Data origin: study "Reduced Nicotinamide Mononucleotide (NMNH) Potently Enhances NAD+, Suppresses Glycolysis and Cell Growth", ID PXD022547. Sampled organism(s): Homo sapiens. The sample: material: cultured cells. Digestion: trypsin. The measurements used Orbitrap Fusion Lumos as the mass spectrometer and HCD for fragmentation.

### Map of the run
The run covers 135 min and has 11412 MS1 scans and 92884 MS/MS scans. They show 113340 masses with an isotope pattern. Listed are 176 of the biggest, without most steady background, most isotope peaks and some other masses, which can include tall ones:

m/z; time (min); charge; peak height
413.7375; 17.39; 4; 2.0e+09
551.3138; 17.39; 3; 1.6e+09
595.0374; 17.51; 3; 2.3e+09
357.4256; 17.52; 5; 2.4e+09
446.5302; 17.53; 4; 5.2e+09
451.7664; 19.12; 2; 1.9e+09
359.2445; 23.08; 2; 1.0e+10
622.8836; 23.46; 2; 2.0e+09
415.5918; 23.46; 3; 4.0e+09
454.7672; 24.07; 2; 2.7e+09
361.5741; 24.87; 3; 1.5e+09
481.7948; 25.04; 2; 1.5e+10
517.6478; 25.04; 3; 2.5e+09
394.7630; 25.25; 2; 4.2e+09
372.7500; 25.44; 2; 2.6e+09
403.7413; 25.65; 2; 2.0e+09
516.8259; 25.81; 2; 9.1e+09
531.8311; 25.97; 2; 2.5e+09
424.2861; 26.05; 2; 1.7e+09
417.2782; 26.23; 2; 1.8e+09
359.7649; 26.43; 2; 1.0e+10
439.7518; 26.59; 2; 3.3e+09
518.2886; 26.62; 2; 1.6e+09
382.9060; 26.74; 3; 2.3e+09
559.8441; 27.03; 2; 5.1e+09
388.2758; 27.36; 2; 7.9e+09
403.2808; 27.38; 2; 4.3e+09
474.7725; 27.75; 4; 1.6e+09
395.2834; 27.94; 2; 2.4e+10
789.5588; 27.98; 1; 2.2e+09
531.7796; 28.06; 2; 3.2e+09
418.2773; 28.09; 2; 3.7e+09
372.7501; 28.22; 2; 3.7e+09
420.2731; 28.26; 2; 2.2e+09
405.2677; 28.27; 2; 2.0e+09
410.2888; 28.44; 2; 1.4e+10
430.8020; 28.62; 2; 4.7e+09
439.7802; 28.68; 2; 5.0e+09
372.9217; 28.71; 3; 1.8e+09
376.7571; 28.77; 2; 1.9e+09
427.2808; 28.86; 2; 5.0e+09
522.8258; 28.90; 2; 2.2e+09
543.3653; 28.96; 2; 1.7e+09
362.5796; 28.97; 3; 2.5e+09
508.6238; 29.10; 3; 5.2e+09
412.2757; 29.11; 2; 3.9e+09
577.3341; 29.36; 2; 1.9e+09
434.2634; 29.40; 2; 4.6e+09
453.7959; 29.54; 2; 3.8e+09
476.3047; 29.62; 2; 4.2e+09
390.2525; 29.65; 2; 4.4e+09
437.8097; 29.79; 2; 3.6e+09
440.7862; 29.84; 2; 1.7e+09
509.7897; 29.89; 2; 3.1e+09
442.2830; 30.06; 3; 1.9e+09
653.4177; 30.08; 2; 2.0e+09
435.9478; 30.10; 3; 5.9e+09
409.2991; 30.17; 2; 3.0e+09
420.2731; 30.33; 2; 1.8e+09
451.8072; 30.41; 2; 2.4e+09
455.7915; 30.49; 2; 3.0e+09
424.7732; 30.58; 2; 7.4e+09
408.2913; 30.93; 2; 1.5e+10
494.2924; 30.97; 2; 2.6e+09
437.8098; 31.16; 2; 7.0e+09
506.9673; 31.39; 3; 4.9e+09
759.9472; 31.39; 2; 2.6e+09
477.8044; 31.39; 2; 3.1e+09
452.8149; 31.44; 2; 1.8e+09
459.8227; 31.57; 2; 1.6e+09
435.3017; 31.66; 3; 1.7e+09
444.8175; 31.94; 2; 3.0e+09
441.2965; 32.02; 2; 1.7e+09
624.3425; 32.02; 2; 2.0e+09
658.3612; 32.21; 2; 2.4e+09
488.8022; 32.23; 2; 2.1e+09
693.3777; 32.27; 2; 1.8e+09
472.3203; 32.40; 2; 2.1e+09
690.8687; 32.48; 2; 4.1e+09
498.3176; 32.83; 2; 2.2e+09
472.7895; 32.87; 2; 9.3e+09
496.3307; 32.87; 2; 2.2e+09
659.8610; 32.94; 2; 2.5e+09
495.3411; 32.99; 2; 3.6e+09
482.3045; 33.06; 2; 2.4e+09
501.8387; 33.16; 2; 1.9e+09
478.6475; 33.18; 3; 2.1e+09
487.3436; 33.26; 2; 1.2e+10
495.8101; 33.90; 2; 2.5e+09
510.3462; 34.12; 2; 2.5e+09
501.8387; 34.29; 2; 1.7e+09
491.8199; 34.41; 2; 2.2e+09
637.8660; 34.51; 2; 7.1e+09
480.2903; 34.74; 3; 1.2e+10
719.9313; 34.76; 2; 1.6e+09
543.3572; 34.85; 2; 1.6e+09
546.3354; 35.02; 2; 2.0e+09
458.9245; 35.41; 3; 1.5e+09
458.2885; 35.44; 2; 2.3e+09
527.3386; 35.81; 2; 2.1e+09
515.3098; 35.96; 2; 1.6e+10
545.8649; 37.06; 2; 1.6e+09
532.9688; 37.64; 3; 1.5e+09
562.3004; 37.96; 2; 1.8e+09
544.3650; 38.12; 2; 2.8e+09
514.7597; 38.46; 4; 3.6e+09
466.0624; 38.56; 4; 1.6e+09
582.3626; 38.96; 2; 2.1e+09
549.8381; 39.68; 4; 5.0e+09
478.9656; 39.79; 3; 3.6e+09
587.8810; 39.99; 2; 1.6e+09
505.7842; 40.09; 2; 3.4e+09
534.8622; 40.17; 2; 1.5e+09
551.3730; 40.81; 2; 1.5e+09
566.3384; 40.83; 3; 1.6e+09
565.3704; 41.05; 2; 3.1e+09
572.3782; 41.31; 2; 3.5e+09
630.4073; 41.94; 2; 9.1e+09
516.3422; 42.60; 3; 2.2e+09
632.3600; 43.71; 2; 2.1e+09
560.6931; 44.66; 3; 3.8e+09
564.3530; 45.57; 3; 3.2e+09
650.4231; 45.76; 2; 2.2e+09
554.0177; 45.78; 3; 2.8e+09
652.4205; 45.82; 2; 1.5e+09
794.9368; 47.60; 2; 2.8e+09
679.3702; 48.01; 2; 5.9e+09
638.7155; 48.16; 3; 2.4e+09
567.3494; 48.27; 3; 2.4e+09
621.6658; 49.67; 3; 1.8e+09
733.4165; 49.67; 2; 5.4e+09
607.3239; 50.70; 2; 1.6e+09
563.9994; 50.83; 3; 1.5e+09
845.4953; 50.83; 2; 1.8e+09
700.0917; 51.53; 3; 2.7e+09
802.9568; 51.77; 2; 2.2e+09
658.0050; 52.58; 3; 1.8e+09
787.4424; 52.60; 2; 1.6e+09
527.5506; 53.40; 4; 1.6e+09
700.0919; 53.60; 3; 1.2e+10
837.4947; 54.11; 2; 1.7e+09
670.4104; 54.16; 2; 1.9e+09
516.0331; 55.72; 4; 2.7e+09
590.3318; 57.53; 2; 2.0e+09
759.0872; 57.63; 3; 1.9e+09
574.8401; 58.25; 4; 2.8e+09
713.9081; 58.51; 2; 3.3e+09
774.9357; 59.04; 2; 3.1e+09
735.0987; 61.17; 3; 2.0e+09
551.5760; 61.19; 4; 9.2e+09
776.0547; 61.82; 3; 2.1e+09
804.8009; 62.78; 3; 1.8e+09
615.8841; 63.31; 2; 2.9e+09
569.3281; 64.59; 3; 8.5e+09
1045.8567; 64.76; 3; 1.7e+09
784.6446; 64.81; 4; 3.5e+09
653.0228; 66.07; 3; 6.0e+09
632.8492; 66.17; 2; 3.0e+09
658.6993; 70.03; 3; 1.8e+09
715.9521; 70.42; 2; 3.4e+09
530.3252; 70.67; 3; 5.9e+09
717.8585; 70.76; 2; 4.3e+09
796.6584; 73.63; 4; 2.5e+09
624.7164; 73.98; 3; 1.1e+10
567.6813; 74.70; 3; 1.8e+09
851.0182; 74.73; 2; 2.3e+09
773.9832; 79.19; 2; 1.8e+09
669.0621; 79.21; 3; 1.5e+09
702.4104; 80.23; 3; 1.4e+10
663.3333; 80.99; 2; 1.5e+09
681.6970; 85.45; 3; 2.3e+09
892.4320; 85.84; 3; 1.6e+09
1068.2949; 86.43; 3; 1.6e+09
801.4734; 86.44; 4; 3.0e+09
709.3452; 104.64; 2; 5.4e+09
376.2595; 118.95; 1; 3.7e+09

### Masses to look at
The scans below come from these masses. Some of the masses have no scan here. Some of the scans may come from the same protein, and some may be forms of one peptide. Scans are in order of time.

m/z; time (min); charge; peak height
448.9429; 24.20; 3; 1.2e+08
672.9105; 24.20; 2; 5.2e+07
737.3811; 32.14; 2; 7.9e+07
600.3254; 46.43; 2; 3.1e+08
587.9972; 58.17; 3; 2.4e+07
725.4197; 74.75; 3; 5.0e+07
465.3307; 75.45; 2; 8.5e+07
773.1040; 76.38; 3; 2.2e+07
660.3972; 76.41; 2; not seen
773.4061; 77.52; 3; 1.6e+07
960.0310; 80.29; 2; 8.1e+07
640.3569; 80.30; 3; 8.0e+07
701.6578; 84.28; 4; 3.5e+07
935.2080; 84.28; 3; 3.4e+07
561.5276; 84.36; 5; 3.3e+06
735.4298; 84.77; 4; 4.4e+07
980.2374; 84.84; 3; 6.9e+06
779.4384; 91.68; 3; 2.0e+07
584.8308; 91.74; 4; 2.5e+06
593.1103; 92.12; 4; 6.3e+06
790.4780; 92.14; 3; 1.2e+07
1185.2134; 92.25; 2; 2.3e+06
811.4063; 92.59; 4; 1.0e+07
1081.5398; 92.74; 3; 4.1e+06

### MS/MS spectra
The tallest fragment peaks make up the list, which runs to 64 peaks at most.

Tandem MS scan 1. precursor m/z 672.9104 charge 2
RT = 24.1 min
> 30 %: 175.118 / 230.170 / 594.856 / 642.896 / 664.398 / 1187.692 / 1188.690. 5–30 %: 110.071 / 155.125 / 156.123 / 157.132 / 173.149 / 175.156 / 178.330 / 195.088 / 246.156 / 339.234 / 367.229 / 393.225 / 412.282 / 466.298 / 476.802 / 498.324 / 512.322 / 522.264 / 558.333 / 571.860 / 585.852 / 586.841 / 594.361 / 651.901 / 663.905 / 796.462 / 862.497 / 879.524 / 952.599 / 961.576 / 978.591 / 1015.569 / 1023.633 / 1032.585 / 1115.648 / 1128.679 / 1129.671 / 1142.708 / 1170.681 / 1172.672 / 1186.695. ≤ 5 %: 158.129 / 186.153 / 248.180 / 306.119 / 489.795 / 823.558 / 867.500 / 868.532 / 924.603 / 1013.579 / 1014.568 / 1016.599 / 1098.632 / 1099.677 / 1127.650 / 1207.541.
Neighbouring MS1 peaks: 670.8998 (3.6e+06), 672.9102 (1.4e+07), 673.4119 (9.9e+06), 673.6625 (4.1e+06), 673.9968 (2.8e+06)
Candidate: [TMT6plex]-HVK[TMT6plex]EAFR (confidence 99%)
Annotation: y(1)+ = 175.118; y(3)+ = 393.225; y(4)+ = 522.264; y(5)+ = 879.524; y(6)+ = 978.591; y(6)++ = 489.795; b(1)+ = 367.229; b(2)+ = 466.298; b(3)+ = 823.558; b(4)+ = 952.599; b(4)++ = 476.802; b(5)+ = 1023.633; b(5)++ = 512.322; b(6)++ = 585.852; y(5)-NH3+ = 862.497; y(6)-NH3+ = 961.576; a(1)+ = 339.234; a(4)+ = 924.603; precursor-H2O++ = 663.905; precursor-NH3++ = 664.398; imm(H) = 110.071; tag ion = 230.170

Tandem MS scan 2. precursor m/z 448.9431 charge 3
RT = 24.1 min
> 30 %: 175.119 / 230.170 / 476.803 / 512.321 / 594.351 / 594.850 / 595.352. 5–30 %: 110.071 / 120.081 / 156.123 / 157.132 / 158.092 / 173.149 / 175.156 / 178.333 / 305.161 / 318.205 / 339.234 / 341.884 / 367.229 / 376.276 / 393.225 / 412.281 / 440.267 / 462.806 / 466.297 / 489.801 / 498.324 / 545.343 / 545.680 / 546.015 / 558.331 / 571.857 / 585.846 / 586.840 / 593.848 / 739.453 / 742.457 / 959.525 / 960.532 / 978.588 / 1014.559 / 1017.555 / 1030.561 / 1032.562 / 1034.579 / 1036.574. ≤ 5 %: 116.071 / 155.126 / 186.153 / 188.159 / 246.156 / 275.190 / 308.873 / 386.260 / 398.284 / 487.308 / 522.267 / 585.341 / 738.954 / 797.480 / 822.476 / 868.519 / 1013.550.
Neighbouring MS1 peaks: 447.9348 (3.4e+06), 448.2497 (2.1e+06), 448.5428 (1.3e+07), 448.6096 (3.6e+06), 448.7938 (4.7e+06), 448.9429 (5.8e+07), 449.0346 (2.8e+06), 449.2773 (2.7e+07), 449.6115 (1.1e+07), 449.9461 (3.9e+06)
The same neutral mass as scan 1, in a different charge state and at about the same time. Recurring here: that scan's b(2)+, b(4)++, b(5)++, y(1)+, y(3)+, y(4)+, y(6)+ and y(6)++.
Candidate: [TMT6plex]-HVK[TMT6plex]EAFR (confidence 99%)
Annotation: y(1)+ = 175.119; y(3)+ = 393.225; y(4)+ = 522.267; y(5)++ = 440.267; y(6)+ = 978.588; y(6)++ = 489.801; b(1)+ = 367.229; b(2)+ = 466.297; b(3)++ = 412.281; b(4)++ = 476.803; b(5)++ = 512.321; y(1)-NH3+ = 158.092; y(2)-NH3+ = 305.161; a(1)+ = 339.234; imm(H) = 110.071; imm(F) = 120.081; tag ion = 230.170

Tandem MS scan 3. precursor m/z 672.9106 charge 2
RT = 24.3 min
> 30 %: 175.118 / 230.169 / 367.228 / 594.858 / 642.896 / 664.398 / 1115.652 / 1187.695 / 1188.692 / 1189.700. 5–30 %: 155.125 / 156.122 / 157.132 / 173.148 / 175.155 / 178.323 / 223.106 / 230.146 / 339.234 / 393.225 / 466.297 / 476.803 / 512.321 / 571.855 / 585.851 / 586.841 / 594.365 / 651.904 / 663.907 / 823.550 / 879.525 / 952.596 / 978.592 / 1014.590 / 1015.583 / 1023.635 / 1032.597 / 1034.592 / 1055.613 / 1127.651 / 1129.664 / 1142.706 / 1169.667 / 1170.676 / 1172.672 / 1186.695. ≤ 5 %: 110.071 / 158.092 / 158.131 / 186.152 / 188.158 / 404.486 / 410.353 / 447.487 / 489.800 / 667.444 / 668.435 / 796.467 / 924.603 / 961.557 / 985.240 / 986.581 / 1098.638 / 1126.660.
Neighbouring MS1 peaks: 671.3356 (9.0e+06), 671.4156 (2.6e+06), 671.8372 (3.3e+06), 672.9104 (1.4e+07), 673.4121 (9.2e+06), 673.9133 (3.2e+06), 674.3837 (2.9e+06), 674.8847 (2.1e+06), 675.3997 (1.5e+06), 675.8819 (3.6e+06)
The same precursor as scan 1 and at about the same time. The peaks in common include that scan's b(5)+, b(5)++, b(6)++, y(1)+, y(3)+, y(5)+, y(6)+ and y(6)++.
Candidate: [TMT6plex]-HVK[TMT6plex]EAFR (confidence 99%)
Annotation: y(1)+ = 175.118; y(3)+ = 393.225; y(5)+ = 879.525; y(6)+ = 978.592; y(6)++ = 489.800; b(1)+ = 367.228; b(2)+ = 466.297; b(3)+ = 823.550; b(4)+ = 952.596; b(4)++ = 476.803; b(5)+ = 1023.635; b(5)++ = 512.321; b(6)++ = 585.851; y(1)-NH3+ = 158.092; y(6)-NH3+ = 961.557; a(1)+ = 339.234; a(4)+ = 924.603; precursor-H2O++ = 663.907; precursor-NH3++ = 664.398; imm(H) = 110.071; tag ion = 230.169

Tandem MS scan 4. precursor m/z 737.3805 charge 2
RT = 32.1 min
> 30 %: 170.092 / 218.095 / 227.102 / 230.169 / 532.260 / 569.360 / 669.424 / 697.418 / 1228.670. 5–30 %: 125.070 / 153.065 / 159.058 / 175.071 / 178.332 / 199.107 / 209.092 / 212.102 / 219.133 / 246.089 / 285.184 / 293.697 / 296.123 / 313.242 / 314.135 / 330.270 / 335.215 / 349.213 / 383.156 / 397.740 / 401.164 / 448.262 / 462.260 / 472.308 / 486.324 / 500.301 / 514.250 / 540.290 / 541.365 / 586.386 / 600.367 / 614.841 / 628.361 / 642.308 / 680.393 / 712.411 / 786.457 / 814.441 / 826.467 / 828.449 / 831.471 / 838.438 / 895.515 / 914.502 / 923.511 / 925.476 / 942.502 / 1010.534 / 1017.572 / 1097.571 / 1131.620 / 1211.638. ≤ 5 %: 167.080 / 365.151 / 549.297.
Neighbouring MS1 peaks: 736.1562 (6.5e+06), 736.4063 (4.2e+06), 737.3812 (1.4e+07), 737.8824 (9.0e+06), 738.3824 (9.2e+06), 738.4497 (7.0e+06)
Candidate: NMPNK[TMT6plex]QPESSL (confidence 99%)
Annotation: y(2)+ = 219.133; y(5)+ = 532.260; y(7)+ = 1017.572; y(8)+ = 1131.620; y(9)+ = 1228.670; y(9)++ = 614.841; b(2)+ = 246.089; b(5)+ = 814.441; b(6)+ = 942.502; y(5)-H2O+ = 514.250; y(6)-H2O+ = 642.308; y(9)-NH3+ = 1211.638; b(6)-NH3+ = 925.476; a(2)+ = 218.095; a(6)+ = 914.502; PES-H2O internal = 296.123; PES internal = 314.135; PESS internal = 401.164; PNK[TMT6plex] internal = 569.360; NK[TMT6plex]Q internal = 600.367; PNK[TMT6plex]Q internal = 697.418; PNK[TMT6plex]QPE internal = 923.511; tag ion = 230.169

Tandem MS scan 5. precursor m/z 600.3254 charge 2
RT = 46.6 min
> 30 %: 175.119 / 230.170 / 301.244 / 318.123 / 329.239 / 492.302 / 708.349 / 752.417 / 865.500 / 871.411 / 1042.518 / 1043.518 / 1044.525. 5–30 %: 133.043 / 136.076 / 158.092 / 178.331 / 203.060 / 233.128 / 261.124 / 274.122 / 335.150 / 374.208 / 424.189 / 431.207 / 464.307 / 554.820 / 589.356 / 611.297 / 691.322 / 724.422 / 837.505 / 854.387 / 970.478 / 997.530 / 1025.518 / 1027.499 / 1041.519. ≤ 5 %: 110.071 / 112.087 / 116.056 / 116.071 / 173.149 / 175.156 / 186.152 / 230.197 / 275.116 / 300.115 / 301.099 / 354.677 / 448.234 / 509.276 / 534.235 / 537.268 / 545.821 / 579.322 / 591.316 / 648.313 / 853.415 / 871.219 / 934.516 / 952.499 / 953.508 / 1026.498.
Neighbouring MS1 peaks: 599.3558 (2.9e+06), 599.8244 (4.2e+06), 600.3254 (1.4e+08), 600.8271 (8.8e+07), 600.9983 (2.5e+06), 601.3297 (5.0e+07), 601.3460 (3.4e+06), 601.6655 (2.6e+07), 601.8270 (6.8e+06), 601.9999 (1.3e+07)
Candidate: [TMT6plex]-VYPYLC[Carbamidomethyl]R (confidence 99%)
Annotation: y(1)+ = 175.119; y(2)+ = 335.150; y(3)+ = 448.234; y(4)+ = 611.297; y(5)+ = 708.349; y(5)++ = 354.677; y(6)+ = 871.411; b(1)+ = 329.239; b(2)+ = 492.302; b(3)+ = 589.356; b(4)+ = 752.417; b(5)+ = 865.500; y(1)-NH3+ = 158.092; y(2)-NH3+ = 318.123; y(3)-NH3+ = 431.207; y(5)-NH3+ = 691.322; y(6)-NH3+ = 854.387; a(1)+ = 301.244; a(2)+ = 464.307; a(4)+ = 724.422; a(5)+ = 837.505; precursor-H2O++ = 591.316; YP-CO internal = 233.128; YP internal = 261.124; LC[Carbamidomethyl] internal = 274.122; PYL internal = 374.208; YPY internal = 424.189; PYLC[Carbamidomethyl] internal = 534.235; YPYL internal = 537.268; imm(R-NH3) = 112.087; imm(C(cam)) = 133.043; imm(Y) = 136.076; tag ion = 230.170

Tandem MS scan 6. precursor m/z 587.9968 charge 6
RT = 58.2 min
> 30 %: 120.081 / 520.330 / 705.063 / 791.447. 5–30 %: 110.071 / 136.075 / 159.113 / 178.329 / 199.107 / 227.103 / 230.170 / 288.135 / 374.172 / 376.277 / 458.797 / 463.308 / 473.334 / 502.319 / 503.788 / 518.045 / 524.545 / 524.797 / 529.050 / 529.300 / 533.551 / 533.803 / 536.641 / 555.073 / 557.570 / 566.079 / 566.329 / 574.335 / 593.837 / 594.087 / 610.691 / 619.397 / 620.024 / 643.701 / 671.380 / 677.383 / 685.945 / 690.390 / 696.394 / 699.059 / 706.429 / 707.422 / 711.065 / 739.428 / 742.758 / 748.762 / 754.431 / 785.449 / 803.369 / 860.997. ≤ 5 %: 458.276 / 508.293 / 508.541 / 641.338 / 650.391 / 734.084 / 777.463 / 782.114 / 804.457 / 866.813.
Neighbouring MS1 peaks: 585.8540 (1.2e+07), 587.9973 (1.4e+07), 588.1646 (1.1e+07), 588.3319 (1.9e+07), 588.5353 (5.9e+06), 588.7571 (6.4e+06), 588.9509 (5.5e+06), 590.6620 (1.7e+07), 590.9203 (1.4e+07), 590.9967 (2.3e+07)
Candidate: [TMT6plex]-TIK[TMT6plex]DVFHNHGIHATTIQPEFASVGSK[TMT6plex] via the M+1 peak (confidence 99%)
Annotation: y(1)+ = 376.277; y(2)+ = 463.308; y(3)+ = 520.330; y(4)+ = 619.397; y(5)+ = 706.429; y(6)+ = 777.463; y(11)++ = 696.394; b(4)++ = 458.797; b(7)++ = 650.391; b(8)++ = 707.422; b(10)++ = 804.457; b(10)+++ = 536.641; b(11)++ = 860.997; b(11)+++ = 574.335; b(12)+++ = 620.024; b(13)+++ = 643.701; b(14)+++ = 677.383; b(15)+++ = 711.065; b(16)+++ = 748.762; b(17)+++ = 791.447; b(19)+++ = 866.813; y(3)-H2O+ = 502.319; PE-CO internal = 199.107; PE internal = 227.103; PEF internal = 374.172; imm(H) = 110.071; imm(F) = 120.081; tag ion = 230.170

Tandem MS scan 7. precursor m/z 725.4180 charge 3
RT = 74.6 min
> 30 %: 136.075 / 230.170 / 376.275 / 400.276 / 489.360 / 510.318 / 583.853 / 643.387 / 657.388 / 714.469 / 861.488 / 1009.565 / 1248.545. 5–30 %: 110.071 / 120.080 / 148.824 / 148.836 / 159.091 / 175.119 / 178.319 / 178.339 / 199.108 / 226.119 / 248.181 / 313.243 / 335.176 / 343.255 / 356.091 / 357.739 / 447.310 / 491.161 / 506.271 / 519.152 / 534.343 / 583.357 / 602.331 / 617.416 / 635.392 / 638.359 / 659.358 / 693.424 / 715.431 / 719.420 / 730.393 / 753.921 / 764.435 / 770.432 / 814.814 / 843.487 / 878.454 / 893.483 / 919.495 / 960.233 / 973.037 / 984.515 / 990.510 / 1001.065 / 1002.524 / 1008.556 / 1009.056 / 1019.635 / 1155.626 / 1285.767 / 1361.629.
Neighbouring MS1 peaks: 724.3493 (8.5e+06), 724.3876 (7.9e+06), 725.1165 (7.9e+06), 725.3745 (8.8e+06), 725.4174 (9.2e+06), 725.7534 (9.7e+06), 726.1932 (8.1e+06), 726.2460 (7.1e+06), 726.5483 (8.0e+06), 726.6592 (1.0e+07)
Candidate: [TMT6plex]-GLFK[TMT6plex]DFFPETGTK[TMT6plex] (confidence 98%)
Annotation: y(1)+ = 376.275; y(3)+ = 534.343; y(4)+ = 635.392; y(5)+ = 764.435; y(6)+ = 861.488; y(7)+ = 1008.556; y(8)+ = 1155.626; b(2)+ = 400.276; b(5)+ = 1019.635; b(5)++ = 510.318; b(6)++ = 583.853; b(7)++ = 657.388; b(9)++ = 770.432; precursor-H2O+++ = 719.420; imm(F) = 120.080; tag ion = 230.170

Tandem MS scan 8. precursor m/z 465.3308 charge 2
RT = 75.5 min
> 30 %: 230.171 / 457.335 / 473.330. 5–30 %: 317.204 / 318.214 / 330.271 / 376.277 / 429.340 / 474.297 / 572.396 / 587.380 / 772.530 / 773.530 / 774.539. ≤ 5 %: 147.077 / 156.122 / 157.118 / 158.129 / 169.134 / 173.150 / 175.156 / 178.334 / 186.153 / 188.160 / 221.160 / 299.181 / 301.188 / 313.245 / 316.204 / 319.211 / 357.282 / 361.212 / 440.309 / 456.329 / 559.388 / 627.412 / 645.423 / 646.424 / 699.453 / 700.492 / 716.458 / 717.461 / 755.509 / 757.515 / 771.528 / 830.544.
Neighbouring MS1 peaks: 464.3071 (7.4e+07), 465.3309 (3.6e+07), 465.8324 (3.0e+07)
Candidate: no reliable match

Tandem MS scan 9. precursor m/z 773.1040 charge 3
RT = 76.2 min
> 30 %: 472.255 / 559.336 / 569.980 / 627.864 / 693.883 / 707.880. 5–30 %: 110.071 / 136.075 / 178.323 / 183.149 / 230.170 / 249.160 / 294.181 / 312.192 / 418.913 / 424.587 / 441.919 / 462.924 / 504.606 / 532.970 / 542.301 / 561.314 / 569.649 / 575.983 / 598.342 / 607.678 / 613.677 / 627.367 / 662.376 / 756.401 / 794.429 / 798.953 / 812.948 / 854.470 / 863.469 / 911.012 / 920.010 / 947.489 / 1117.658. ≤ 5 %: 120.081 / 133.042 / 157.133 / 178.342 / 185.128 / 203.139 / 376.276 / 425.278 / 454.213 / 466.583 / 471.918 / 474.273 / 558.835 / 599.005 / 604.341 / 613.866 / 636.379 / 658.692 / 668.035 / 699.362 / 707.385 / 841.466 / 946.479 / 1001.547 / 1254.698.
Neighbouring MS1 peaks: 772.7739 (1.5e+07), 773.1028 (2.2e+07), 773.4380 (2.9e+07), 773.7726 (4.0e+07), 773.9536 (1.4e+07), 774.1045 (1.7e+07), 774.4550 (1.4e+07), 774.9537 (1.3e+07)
Candidate: [TMT6plex]-SK[TMT6plex]ALGSDHC[Carbamidomethyl]PITLYLAL (confidence 99%)
Annotation: y(2)+ = 203.139; b(7)+ = 1117.658; b(7)++ = 559.336; b(8)++ = 627.864; b(9)++ = 707.880; b(10)++ = 756.401; b(11)++ = 812.948; b(12)++ = 863.469; b(13)++ = 920.010; b(14)++ = 1001.547; y(2)-H2O+ = 185.128; b(9)-NH3++ = 699.362; b(12)-H2O++ = 854.470; b(13)-H2O++ = 911.012; PIT-H2O internal = 294.181; PIT internal = 312.192; PITL internal = 425.278; imm(H) = 110.071; imm(C(cam)) = 133.042; imm(Y) = 136.075; tag ion = 230.170

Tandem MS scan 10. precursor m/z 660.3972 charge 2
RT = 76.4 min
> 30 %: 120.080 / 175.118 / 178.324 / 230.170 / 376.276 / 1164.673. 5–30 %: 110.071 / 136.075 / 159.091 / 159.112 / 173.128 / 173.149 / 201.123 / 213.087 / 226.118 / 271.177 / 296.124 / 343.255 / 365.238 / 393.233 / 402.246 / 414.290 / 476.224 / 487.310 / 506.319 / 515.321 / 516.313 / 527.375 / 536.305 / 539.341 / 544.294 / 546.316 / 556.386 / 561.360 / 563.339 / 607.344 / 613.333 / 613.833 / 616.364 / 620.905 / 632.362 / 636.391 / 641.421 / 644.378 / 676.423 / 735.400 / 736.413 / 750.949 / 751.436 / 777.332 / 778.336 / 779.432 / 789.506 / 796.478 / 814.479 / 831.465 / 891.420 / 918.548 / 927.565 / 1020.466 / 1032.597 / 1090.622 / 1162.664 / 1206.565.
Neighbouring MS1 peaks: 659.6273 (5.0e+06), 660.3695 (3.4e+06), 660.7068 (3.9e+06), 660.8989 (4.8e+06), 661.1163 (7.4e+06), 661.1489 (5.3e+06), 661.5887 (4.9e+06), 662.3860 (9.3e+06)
Candidate: [TMT6plex]-YLGLLENLR (confidence 99%)
Annotation: y(1)+ = 175.118; y(3)+ = 402.246; y(5)+ = 644.378; y(7)+ = 814.479; y(8)+ = 927.565; b(1)+ = 393.233; b(2)+ = 506.319; b(3)+ = 563.339; b(4)+ = 676.423; b(5)+ = 789.506; b(6)+ = 918.548; b(7)+ = 1032.597; y(2)-NH3+ = 271.177; a(1)+ = 365.238; imm(Y) = 136.075; tag ion = 230.170

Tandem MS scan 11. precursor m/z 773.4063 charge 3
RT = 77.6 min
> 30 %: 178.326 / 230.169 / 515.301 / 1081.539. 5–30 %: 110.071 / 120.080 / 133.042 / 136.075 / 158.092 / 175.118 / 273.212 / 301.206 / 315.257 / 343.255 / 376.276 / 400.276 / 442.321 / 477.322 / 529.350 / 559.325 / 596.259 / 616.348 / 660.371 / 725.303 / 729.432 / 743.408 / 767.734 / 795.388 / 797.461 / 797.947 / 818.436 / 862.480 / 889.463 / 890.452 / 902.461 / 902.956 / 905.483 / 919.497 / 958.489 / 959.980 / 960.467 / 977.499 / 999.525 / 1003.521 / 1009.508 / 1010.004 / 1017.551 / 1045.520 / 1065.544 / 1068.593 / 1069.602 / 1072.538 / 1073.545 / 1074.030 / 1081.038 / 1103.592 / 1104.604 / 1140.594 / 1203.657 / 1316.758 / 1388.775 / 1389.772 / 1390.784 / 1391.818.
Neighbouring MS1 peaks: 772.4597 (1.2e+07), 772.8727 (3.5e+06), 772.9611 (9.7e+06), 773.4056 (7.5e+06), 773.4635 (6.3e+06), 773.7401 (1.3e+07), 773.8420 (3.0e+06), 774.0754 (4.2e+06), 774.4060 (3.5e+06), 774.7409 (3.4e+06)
Candidate: [TMT6plex]-AVDTIC[Carbamidomethyl]SFLK[TMT6plex]ENC[Carbamidomethyl]FR (confidence 99%)
Annotation: y(1)+ = 175.118; y(4)+ = 596.259; y(5)+ = 725.303; y(10)++ = 795.388; y(12)++ = 902.461; y(13)++ = 959.980; y(14)++ = 1009.508; b(1)+ = 301.206; b(2)+ = 400.276; b(3)+ = 515.301; b(4)+ = 616.348; b(5)+ = 729.432; b(6)+ = 889.463; b(10)++ = 797.461; b(14)++ = 1072.538; y(1)-NH3+ = 158.092; y(6)-NH3+ = 1065.544; b(7)-H2O+ = 958.489; a(1)+ = 273.212; precursor-NH3+++ = 767.734; imm(F) = 120.080; imm(C(cam)) = 133.042; tag ion = 230.169; y(12)++ isotope = 902.956; y(14)++ isotope = 1010.004

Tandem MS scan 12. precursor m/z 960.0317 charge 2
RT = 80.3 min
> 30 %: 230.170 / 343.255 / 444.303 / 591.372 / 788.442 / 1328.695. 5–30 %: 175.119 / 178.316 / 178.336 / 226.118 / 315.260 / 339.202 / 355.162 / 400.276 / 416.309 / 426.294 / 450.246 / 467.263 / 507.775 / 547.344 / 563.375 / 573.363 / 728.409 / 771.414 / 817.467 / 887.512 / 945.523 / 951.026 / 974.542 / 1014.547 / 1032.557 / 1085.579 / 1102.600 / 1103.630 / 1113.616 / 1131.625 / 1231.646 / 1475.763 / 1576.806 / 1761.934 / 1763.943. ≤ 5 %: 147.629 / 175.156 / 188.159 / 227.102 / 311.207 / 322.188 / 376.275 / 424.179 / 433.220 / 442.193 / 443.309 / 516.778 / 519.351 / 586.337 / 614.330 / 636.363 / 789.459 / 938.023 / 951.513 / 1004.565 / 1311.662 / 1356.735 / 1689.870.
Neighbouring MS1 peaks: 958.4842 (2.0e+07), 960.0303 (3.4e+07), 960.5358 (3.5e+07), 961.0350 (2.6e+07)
Candidate: [TMT6plex]-LTFPEQSVPGALQFR (confidence 99%)
Annotation: y(1)+ = 175.119; y(2)+ = 322.188; y(3)+ = 450.246; y(7)+ = 788.442; y(8)+ = 887.512; y(9)+ = 974.542; y(10)+ = 1102.600; y(11)+ = 1231.646; y(12)+ = 1328.695; y(13)+ = 1475.763; y(14)+ = 1576.806; b(1)+ = 343.255; b(2)+ = 444.303; b(3)+ = 591.372; b(5)+ = 817.467; b(6)+ = 945.523; b(7)+ = 1032.557; b(8)+ = 1131.625; b(11)+ = 1356.735; y(3)-NH3+ = 433.220; y(7)-NH3+ = 771.414; y(10)-NH3+ = 1085.579; y(12)-NH3+ = 1311.662; b(2)-H2O+ = 426.294; b(3)-H2O+ = 573.363; b(7)-H2O+ = 1014.547; b(8)-H2O+ = 1113.616; a(1)+ = 315.260; a(2)+ = 416.309; a(3)+ = 563.375; a(7)+ = 1004.565; a(8)+ = 1103.630; precursor-H2O++ = 951.026; precursor-NH3++ = 951.513; PGA internal = 226.118; PE internal = 227.102; PGAL internal = 339.202; PEQ internal = 355.162; PEQS internal = 442.193; PGALQ internal = 467.263; PGALQF internal = 614.330; tag ion = 230.170

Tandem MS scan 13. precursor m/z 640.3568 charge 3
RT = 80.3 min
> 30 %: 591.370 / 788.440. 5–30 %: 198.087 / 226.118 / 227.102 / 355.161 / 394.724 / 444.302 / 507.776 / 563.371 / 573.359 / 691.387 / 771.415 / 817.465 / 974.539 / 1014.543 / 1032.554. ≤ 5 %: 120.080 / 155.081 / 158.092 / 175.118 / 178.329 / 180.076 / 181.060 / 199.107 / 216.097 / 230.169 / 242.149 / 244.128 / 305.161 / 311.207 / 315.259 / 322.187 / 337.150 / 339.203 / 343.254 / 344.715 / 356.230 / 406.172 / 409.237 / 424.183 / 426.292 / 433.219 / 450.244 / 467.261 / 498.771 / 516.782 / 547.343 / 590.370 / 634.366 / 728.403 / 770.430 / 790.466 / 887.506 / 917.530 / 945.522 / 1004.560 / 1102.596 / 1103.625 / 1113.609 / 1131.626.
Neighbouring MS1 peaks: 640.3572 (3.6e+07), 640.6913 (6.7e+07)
The same neutral mass as scan 12, at another charge and at about the same time. Recurring here: that scan's b(8)+, y(1)+, y(2)+, y(3)+, y(7)+, y(8)+, y(9)+ and y(10)+.
Candidate: [TMT6plex]-LTFPEQSVPGALQFR (confidence 99%)
Annotation: y(1)+ = 175.118; y(2)+ = 322.187; y(3)+ = 450.244; y(5)+ = 634.366; y(6)+ = 691.387; y(7)+ = 788.440; y(7)++ = 394.724; y(8)+ = 887.506; y(9)+ = 974.539; y(10)+ = 1102.596; b(1)+ = 343.254; b(2)+ = 444.302; b(3)+ = 591.370; b(5)+ = 817.465; b(6)+ = 945.522; b(7)+ = 1032.554; b(8)+ = 1131.626; y(1)-NH3+ = 158.092; y(2)-NH3+ = 305.161; y(3)-NH3+ = 433.219; y(7)-NH3+ = 771.415; b(2)-H2O+ = 426.292; b(3)-H2O+ = 573.359; b(7)-H2O+ = 1014.543; b(8)-H2O+ = 1113.609; a(1)+ = 315.259; a(3)+ = 563.371; a(6)+ = 917.530; a(7)+ = 1004.560; a(8)+ = 1103.625; PG internal = 155.081; QS-H2O internal = 198.087; PE-CO internal = 199.107; QS internal = 216.097; PGA internal = 226.118; PE internal = 227.102; LQ internal = 242.149; PEQ-H2O internal = 337.150; PGAL internal = 339.203; PEQ internal = 355.161; PGALQ internal = 467.261; imm(F) = 120.080; tag ion = 230.169

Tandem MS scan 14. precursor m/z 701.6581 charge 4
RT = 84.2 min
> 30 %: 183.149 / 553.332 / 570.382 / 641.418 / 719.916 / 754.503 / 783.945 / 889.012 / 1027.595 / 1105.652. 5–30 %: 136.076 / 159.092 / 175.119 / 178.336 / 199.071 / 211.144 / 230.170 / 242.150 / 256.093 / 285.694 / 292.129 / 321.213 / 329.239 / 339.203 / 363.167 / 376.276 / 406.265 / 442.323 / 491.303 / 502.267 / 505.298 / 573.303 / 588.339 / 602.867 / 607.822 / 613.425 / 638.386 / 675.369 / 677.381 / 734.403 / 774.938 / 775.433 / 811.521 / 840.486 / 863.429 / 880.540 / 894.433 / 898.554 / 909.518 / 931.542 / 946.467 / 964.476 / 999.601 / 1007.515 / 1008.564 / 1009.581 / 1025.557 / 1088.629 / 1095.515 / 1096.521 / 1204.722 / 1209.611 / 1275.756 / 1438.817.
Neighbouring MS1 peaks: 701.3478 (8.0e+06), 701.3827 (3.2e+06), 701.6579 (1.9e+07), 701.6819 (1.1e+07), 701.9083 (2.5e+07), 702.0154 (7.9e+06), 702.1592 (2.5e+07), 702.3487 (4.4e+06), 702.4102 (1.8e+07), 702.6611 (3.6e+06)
Candidate: [TMT6plex]-VLQALGSEPIQYAVPVVK[TMT6plex]YDR (confidence 99%)
Annotation: y(1)+ = 175.119; y(7)+ = 1105.652; y(7)++ = 553.332; y(8)+ = 1204.722; y(8)++ = 602.867; y(9)+ = 1275.756; y(9)++ = 638.386; y(10)+ = 1438.817; y(10)++ = 719.916; y(11)++ = 783.945; y(12)++ = 840.486; y(13)++ = 889.012; y(16)++ = 1025.557; b(1)+ = 329.239; b(2)+ = 442.323; b(3)+ = 570.382; b(4)+ = 641.418; b(5)+ = 754.503; b(6)+ = 811.521; b(7)+ = 898.554; b(8)+ = 1027.595; y(7)-NH3+ = 1088.629; y(11)-H2O++ = 774.938; y(11)-NH3++ = 775.433; b(7)-H2O+ = 880.540; b(8)-H2O+ = 1009.581; a(4)+ = 613.425; a(8)+ = 999.601; PI-CO internal = 183.149; PI internal = 211.144; LQ internal = 242.150; QY internal = 292.129; PIQ internal = 339.203; QYA internal = 363.167; PIQY internal = 502.267; PIQYA internal = 573.303; PVVK[TMT6plex]YD internal = 931.542; imm(Y) = 136.076; tag ion = 230.170

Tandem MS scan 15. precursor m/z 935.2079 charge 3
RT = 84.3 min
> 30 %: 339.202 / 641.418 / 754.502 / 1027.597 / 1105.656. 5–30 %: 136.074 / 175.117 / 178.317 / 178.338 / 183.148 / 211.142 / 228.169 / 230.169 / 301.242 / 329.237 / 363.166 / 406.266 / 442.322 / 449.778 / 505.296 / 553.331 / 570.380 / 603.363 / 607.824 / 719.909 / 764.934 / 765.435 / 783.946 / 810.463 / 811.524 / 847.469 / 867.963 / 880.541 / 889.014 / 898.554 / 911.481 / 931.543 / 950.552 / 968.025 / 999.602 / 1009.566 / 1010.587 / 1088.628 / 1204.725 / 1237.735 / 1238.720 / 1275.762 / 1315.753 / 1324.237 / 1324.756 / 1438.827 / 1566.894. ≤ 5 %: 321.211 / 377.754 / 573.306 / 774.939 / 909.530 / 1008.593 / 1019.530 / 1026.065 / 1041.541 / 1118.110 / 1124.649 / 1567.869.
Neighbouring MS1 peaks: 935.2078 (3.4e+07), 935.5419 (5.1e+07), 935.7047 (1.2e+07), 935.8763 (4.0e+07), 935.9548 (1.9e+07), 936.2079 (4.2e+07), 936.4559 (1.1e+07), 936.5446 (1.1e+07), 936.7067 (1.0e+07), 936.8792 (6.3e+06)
The same neutral mass as scan 14, in a different charge state and at about the same time. Shared peaks include that scan's y(7)+, y(7)++, y(8)+, y(9)+, y(10)+, y(10)++, y(11)++ and y(13)++.
Candidate: [TMT6plex]-VLQALGSEPIQYAVPVVK[TMT6plex]YDR (confidence 99%)
Annotation: y(1)+ = 175.117; y(4)+ = 810.463; y(5)+ = 909.530; y(6)+ = 1008.593; y(7)+ = 1105.656; y(7)++ = 553.331; y(8)+ = 1204.725; y(9)+ = 1275.762; y(10)+ = 1438.827; y(10)++ = 719.909; y(11)+ = 1566.894; y(11)++ = 783.946; y(13)++ = 889.014; b(1)+ = 329.237; b(2)+ = 442.322; b(3)+ = 570.380; b(4)+ = 641.418; b(5)+ = 754.502; b(6)+ = 811.524; b(7)+ = 898.554; b(8)+ = 1027.597; b(9)+ = 1124.649; b(10)+ = 1237.735; y(7)-NH3+ = 1088.628; y(11)-H2O++ = 774.939; b(7)-H2O+ = 880.541; a(1)+ = 301.242; a(8)+ = 999.602; PI-CO internal = 183.148; PI internal = 211.142; PIQ internal = 339.202; QYA internal = 363.166; PIQYA internal = 573.306; PVVK[TMT6plex]YD internal = 931.543; imm(Y) = 136.074; tag ion = 230.169

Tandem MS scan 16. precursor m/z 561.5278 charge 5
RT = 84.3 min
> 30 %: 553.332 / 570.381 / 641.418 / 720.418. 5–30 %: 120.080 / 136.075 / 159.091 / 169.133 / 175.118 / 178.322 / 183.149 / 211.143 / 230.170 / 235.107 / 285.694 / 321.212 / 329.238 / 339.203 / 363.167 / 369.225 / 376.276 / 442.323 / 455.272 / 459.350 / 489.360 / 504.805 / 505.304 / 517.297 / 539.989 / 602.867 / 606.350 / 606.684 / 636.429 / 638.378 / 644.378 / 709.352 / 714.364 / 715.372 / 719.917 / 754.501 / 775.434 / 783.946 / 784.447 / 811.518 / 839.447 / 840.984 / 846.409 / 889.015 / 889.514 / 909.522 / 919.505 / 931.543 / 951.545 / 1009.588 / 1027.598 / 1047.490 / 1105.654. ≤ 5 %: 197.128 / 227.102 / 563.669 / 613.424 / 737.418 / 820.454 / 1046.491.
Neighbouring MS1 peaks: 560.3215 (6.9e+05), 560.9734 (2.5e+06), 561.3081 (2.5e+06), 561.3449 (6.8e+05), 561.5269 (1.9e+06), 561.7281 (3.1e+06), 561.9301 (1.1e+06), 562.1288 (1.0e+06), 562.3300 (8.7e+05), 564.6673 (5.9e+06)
The same neutral mass as scan 14, in a different charge state and at about the same time. Shared peaks include scan 14's b(8)+, y(1)+, y(7)+, y(7)++, y(8)++, y(10)++, y(11)++ and y(13)++.
Candidate: [TMT6plex]-VLQALGSEPIQYAVPVVK[TMT6plex]YDR (confidence 99%)
Annotation: y(1)+ = 175.118; y(5)++ = 455.272; y(6)++ = 504.805; y(7)+ = 1105.654; y(7)++ = 553.332; y(7)+++ = 369.225; y(8)++ = 602.867; y(10)++ = 719.917; y(11)++ = 783.946; y(13)++ = 889.015; b(1)+ = 329.238; b(2)+ = 442.323; b(3)+ = 570.381; b(4)+ = 641.418; b(5)+ = 754.501; b(6)+ = 811.518; b(8)+ = 1027.598; y(11)-NH3++ = 775.434; b(8)-H2O+ = 1009.588; a(4)+ = 613.424; VP-CO internal = 169.133; PI-CO internal = 183.149; VP internal = 197.128; PI internal = 211.143; EP internal = 227.102; YA internal = 235.107; PIQ internal = 339.203; QYA internal = 363.167; PVVK[TMT6plex]YD internal = 931.543; imm(Y) = 136.075; tag ion = 230.170; y(10)++ isotope = 720.418; y(11)++ isotope = 784.447; y(13)++ isotope = 889.514

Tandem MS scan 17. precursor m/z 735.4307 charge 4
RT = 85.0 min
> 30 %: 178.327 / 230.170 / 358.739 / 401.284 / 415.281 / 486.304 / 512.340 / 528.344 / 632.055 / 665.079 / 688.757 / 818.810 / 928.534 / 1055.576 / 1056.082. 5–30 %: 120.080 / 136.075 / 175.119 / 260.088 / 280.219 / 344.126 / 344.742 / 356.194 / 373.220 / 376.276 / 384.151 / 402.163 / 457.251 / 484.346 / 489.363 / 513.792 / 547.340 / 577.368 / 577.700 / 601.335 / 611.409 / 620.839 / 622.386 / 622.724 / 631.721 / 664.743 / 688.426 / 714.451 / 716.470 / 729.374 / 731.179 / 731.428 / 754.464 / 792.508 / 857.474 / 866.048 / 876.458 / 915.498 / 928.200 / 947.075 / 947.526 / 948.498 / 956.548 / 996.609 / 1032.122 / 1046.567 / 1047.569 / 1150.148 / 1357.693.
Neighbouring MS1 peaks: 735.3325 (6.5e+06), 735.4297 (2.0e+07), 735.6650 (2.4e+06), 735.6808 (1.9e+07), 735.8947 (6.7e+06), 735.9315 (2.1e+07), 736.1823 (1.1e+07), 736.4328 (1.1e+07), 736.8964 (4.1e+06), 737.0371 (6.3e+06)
Candidate: [TMT6plex]-K[TMT6plex]EIPLAK[TMT6plex]DFYVAFQDLPTR (confidence 99%)
Annotation: y(1)+ = 175.119; y(3)+ = 373.220; y(4)+ = 486.304; y(5)+ = 601.335; y(7)+ = 876.458; y(9)+ = 1046.567; y(16)++ = 1055.576; b(2)+ = 716.470; b(2)++ = 358.739; b(3)++ = 415.281; b(8)+++ = 528.344; b(9)+++ = 577.368; b(10)++ = 947.075; b(10)+++ = 631.721; b(11)++ = 996.609; b(11)+++ = 664.743; b(12)++ = 1032.122; b(12)+++ = 688.426; y(3)-NH3+ = 356.194; precursor-NH3++++ = 731.179; PLAK[TMT6plex]D internal = 754.464; imm(F) = 120.080; imm(Y) = 136.075; tag ion = 230.170; b(9)+++ isotope = 577.700; b(10)+++ isotope = 632.055; b(11)+++ isotope = 665.079; b(12)+++ isotope = 688.757; precursor-NH3++++ isotope = 731.428; y(9)+ isotope = 1047.569; y(16)++ isotope = 1056.082

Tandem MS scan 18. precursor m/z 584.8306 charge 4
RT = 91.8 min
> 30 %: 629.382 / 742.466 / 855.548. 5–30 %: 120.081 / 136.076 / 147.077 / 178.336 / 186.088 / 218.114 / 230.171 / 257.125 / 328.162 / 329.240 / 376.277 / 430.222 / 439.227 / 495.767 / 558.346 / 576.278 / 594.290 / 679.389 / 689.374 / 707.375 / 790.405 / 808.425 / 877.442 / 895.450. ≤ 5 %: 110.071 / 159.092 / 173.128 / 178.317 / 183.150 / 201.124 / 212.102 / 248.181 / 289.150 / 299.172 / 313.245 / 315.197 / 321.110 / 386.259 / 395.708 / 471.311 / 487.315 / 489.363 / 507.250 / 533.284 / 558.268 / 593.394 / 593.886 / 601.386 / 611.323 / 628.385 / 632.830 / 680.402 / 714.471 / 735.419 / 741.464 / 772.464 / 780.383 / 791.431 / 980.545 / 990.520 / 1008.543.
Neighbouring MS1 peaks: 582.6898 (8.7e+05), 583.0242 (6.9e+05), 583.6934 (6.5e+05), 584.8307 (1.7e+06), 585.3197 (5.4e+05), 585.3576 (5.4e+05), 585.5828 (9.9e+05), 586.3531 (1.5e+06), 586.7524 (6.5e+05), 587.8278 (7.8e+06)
Candidate: [TMT6plex]-VTGAALIPPPGGTSLTSLGQAAQ (confidence 90%)
Annotation: y(1)+ = 147.077; y(2)+ = 218.114; y(3)+ = 289.150; b(1)+ = 329.240; b(3)+ = 487.315; b(4)+ = 558.346; b(5)+ = 629.382; b(6)+ = 742.466; b(7)+ = 855.548; a(5)+ = 601.386; a(6)+ = 714.471; SL-CO internal = 173.128; GQ internal = 186.088; SL internal = 201.124; PGG internal = 212.102; GQA internal = 257.125; LGQ internal = 299.172; GQAA internal = 328.162; tag ion = 230.171

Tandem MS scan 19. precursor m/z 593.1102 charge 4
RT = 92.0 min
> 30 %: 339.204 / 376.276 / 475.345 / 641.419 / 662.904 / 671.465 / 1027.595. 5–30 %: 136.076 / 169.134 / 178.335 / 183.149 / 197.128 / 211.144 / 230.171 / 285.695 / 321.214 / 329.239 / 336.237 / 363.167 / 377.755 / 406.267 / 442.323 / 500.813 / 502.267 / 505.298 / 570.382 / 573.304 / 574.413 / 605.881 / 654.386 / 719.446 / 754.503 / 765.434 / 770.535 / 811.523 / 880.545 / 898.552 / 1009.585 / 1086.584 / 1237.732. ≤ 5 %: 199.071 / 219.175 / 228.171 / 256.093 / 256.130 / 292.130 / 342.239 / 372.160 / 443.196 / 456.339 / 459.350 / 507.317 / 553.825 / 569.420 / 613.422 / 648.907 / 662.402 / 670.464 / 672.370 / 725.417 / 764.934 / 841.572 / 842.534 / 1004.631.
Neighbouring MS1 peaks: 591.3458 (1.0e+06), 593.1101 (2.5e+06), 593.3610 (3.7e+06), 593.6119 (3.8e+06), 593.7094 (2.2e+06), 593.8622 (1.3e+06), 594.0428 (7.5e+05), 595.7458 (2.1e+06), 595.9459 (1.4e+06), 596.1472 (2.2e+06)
Compared with scan 15, the neutral mass is about 434.19 Da lighter. The peaks in common include that scan's b(2)+, b(3)+, b(4)+, b(5)+, b(6)+, b(7)+, b(8)+ and b(10)+. Shifted by that mass, divided by the ion's charge: that scan's y(4)+ to 376.276 (y(1)+ here), y(5)+ to 475.345 (y(2)+ here), y(6)+ to 574.413 (y(3)+ here), y(7)+ to 671.465 (y(4)+ here), y(7)++ to 336.237 (y(4)++ here).
Candidate: [TMT6plex]-VLQALGSEPIQYAVPVVK[TMT6plex] (confidence 99%)
Annotation: y(1)+ = 376.276; y(2)+ = 475.345; y(3)+ = 574.413; y(4)+ = 671.465; y(4)++ = 336.237; y(5)+ = 770.535; y(6)+ = 841.572; y(7)+ = 1004.631; b(1)+ = 329.239; b(2)+ = 442.323; b(3)+ = 570.382; b(4)+ = 641.419; b(5)+ = 754.503; b(6)+ = 811.523; b(7)+ = 898.552; b(8)+ = 1027.595; b(10)+ = 1237.732; b(7)-H2O+ = 880.545; b(8)-H2O+ = 1009.585; a(4)+ = 613.422; VP-CO internal = 169.134; PI-CO internal = 183.149; VP internal = 197.128; PI internal = 211.144; QY internal = 292.130; PIQ internal = 339.204; QYA internal = 363.167; PIQY internal = 502.267; PIQYA internal = 573.304; PIQYAV internal = 672.370; imm(Y) = 136.076; tag ion = 230.171

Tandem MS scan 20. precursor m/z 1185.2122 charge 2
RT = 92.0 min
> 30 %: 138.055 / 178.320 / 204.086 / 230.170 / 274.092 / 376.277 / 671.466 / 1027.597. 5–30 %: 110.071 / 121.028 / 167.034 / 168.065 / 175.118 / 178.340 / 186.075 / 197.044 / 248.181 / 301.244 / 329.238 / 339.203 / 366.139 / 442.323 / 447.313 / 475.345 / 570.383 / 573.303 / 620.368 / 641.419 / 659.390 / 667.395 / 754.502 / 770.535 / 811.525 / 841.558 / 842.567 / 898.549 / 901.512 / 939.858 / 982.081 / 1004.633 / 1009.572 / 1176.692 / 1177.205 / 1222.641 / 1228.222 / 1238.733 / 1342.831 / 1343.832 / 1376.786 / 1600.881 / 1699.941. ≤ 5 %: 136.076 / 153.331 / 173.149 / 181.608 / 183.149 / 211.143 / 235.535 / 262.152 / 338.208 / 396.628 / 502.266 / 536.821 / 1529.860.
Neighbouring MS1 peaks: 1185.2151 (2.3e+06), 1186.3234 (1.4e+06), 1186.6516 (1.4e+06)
The same neutral mass as scan 19, at another charge and at about the same time. The peaks in common include that scan's b(6)+, b(7)+, b(8)+, y(1)+, y(2)+, y(4)+, y(5)+ and y(7)+.
Candidate: [TMT6plex]-VLQALGSEPIQYAVPVVK[TMT6plex] (confidence 99%)
Annotation: y(1)+ = 376.277; y(2)+ = 475.345; y(4)+ = 671.466; y(5)+ = 770.535; y(7)+ = 1004.633; y(10)+ = 1342.831; b(1)+ = 329.238; b(2)+ = 442.323; b(3)+ = 570.383; b(4)+ = 641.419; b(5)+ = 754.502; b(6)+ = 811.525; b(7)+ = 898.549; b(8)+ = 1027.597; a(1)+ = 301.244; precursor-NH3++ = 1176.692; PI-CO internal = 183.149; PI internal = 211.143; PIQ internal = 339.203; PIQY internal = 502.266; PIQYA internal = 573.303; imm(Y) = 136.076; tag ion = 230.170; y(10)+ isotope = 1343.832

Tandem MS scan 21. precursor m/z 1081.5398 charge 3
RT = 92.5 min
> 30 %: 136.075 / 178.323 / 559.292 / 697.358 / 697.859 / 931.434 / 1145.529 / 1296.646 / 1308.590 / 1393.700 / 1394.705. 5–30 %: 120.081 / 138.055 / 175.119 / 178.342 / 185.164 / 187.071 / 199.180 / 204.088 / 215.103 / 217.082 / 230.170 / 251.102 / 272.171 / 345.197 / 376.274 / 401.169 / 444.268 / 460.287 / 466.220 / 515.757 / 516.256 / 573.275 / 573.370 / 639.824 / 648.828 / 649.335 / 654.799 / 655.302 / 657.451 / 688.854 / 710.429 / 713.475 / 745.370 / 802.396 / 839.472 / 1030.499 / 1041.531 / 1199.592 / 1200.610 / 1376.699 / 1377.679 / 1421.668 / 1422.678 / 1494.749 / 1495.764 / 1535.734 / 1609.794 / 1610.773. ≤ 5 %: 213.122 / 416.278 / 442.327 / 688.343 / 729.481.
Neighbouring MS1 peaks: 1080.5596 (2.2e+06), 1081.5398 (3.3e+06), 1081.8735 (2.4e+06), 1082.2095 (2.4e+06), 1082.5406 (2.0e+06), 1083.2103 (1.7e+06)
Candidate: [TMT6plex]-DVDWGEVDYLIVDTPPGTSDEHLSVVR (confidence 99%)
Annotation: y(1)+ = 175.119; y(4)+ = 460.287; y(5)+ = 573.370; y(6)+ = 710.429; y(7)+ = 839.472; y(9)+ = 1041.531; y(11)+ = 1199.592; y(12)+ = 1296.646; y(12)++ = 648.828; y(13)+ = 1393.700; y(13)++ = 697.358; y(14)+ = 1494.749; y(15)+ = 1609.794; b(1)+ = 345.197; b(2)+ = 444.268; b(3)+ = 559.292; b(4)+ = 745.370; b(5)+ = 802.396; b(6)+ = 931.434; b(7)+ = 1030.499; b(8)+ = 1145.529; b(9)+ = 1308.590; b(10)+ = 1421.668; y(12)-H2O++ = 639.824; y(13)-H2O++ = 688.343; GE internal = 187.071; VD internal = 215.103; DT internal = 217.082; GEVD internal = 401.169; imm(Y) = 136.075; tag ion = 230.170; y(12)++ isotope = 649.335; y(13)++ isotope = 697.859; y(13)+ isotope = 1394.705; b(10)+ isotope = 1422.678; y(14)+ isotope = 1495.764

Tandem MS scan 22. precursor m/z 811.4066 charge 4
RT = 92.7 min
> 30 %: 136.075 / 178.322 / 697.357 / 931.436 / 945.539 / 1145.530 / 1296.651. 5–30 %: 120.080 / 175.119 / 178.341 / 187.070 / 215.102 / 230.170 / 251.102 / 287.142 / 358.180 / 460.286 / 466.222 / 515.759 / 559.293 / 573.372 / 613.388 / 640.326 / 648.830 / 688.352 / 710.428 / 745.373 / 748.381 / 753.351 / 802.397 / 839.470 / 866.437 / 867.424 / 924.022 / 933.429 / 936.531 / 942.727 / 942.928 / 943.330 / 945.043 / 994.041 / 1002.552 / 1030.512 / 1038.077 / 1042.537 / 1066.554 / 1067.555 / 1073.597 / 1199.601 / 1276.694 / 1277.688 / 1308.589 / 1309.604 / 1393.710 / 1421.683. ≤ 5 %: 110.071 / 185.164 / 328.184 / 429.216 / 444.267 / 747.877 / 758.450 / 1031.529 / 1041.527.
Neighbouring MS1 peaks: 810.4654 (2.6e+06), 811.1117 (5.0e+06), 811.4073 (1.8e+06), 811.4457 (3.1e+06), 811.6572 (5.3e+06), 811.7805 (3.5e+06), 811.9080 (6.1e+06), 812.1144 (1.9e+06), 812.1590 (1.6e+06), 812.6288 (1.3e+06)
The same neutral mass as scan 21, at another charge and at about the same time. Recurring here: scan 21's y(6)+, y(7)+, y(9)+, y(11)+, y(12)+, y(12)++, y(13)+ and y(13)++.
Candidate: [TMT6plex]-DVDWGEVDYLIVDTPPGTSDEHLSVVR (confidence 99%)
Annotation: y(1)+ = 175.119; y(4)+ = 460.286; y(5)+ = 573.372; y(6)+ = 710.428; y(7)+ = 839.470; y(9)+ = 1041.527; y(11)+ = 1199.601; y(12)+ = 1296.651; y(12)++ = 648.830; y(13)+ = 1393.710; y(13)++ = 697.357; y(14)++ = 747.877; b(2)+ = 444.267; b(3)+ = 559.293; b(4)+ = 745.373; b(5)+ = 802.397; b(6)+ = 931.436; b(7)+ = 1030.512; b(8)+ = 1145.530; b(9)+ = 1308.589; b(10)+ = 1421.683; y(12)-NH3++ = 640.326; y(13)-H2O++ = 688.352; GE internal = 187.070; VD internal = 215.102; imm(H) = 110.071; imm(Y) = 136.075; tag ion = 230.170; y(14)++ isotope = 748.381; y(9)+ isotope = 1042.537

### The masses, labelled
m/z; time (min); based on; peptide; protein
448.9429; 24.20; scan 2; [TMT6plex]-HVK[TMT6plex]EAFR; MCM6
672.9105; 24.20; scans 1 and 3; [TMT6plex]-HVK[TMT6plex]EAFR; MCM6
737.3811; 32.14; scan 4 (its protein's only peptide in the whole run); NMPNK[TMT6plex]QPESSL; SLC30A1 (rests on one peptide)
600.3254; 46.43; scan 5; [TMT6plex]-VYPYLC[Carbamidomethyl]R; MCM6
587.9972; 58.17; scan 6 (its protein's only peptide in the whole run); [TMT6plex]-TIK[TMT6plex]DVFHNHGIHATTIQPEFASVGSK[TMT6plex] via the M+1 peak; SLC30A1 (rests on one peptide)
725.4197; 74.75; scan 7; [TMT6plex]-GLFK[TMT6plex]DFFPETGTK[TMT6plex]; YARS2
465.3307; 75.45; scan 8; unlabelled; -
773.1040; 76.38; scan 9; [TMT6plex]-SK[TMT6plex]ALGSDHC[Carbamidomethyl]PITLYLAL; APEX1
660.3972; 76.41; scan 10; [TMT6plex]-YLGLLENLR; MYO1C
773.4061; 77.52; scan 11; [TMT6plex]-AVDTIC[Carbamidomethyl]SFLK[TMT6plex]ENC[Carbamidomethyl]FR; OAS3
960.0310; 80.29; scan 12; [TMT6plex]-LTFPEQSVPGALQFR; OAS3
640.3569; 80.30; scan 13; [TMT6plex]-LTFPEQSVPGALQFR; OAS3
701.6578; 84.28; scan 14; [TMT6plex]-VLQALGSEPIQYAVPVVK[TMT6plex]YDR; MYO1C
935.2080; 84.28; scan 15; [TMT6plex]-VLQALGSEPIQYAVPVVK[TMT6plex]YDR; MYO1C
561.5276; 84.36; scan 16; [TMT6plex]-VLQALGSEPIQYAVPVVK[TMT6plex]YDR; MYO1C
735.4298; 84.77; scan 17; [TMT6plex]-K[TMT6plex]EIPLAK[TMT6plex]DFYVAFQDLPTR; MCM6
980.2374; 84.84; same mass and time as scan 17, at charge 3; [TMT6plex]-K[TMT6plex]EIPLAK[TMT6plex]DFYVAFQDLPTR; MCM6
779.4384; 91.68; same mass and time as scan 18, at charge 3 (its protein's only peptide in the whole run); [TMT6plex]-VTGAALIPPPGGTSLTSLGQAAQ; NDUFAF3 (rests on one peptide)
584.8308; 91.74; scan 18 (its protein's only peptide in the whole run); [TMT6plex]-VTGAALIPPPGGTSLTSLGQAAQ; NDUFAF3 (rests on one peptide)
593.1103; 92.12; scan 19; [TMT6plex]-VLQALGSEPIQYAVPVVK[TMT6plex]; MYO1C
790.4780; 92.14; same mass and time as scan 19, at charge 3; [TMT6plex]-VLQALGSEPIQYAVPVVK[TMT6plex]; MYO1C
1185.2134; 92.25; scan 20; [TMT6plex]-VLQALGSEPIQYAVPVVK[TMT6plex]; MYO1C
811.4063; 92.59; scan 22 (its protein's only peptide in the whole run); [TMT6plex]-DVDWGEVDYLIVDTPPGTSDEHLSVVR; NUBP1 (rests on one peptide)
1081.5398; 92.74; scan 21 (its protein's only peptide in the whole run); [TMT6plex]-DVDWGEVDYLIVDTPPGTSDEHLSVVR; NUBP1 (rests on one peptide)

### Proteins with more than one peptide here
- Scans 1, 2, 3, 5 and 17: 3 peptides of DNA replication licensing factor MCM6 (MCM6, Q14566). These scans cover residues 86-92, 102-120 and 644-650 of its 821 residues.
- Scans 4 and 6: 2 peptides of Proton-coupled zinc antiporter SLC30A1 (SLC30A1, Q9Y6M5). These scans cover residues 402-427 and 497-507 of its 507 residues.
- Scans 10, 14, 15, 16, 19 and 20: 3 peptides of Unconventional myosin-Ic (MYO1C, O00159). These scans cover residues 648-656 and 910-930 of its 1063 residues.
- Scans 11, 12 and 13: 2 peptides of 2'-5'-oligoadenylate synthase 3 (OAS3, Q9Y6K5). These scans cover residues 118-132 and 776-790 of its 1087 residues.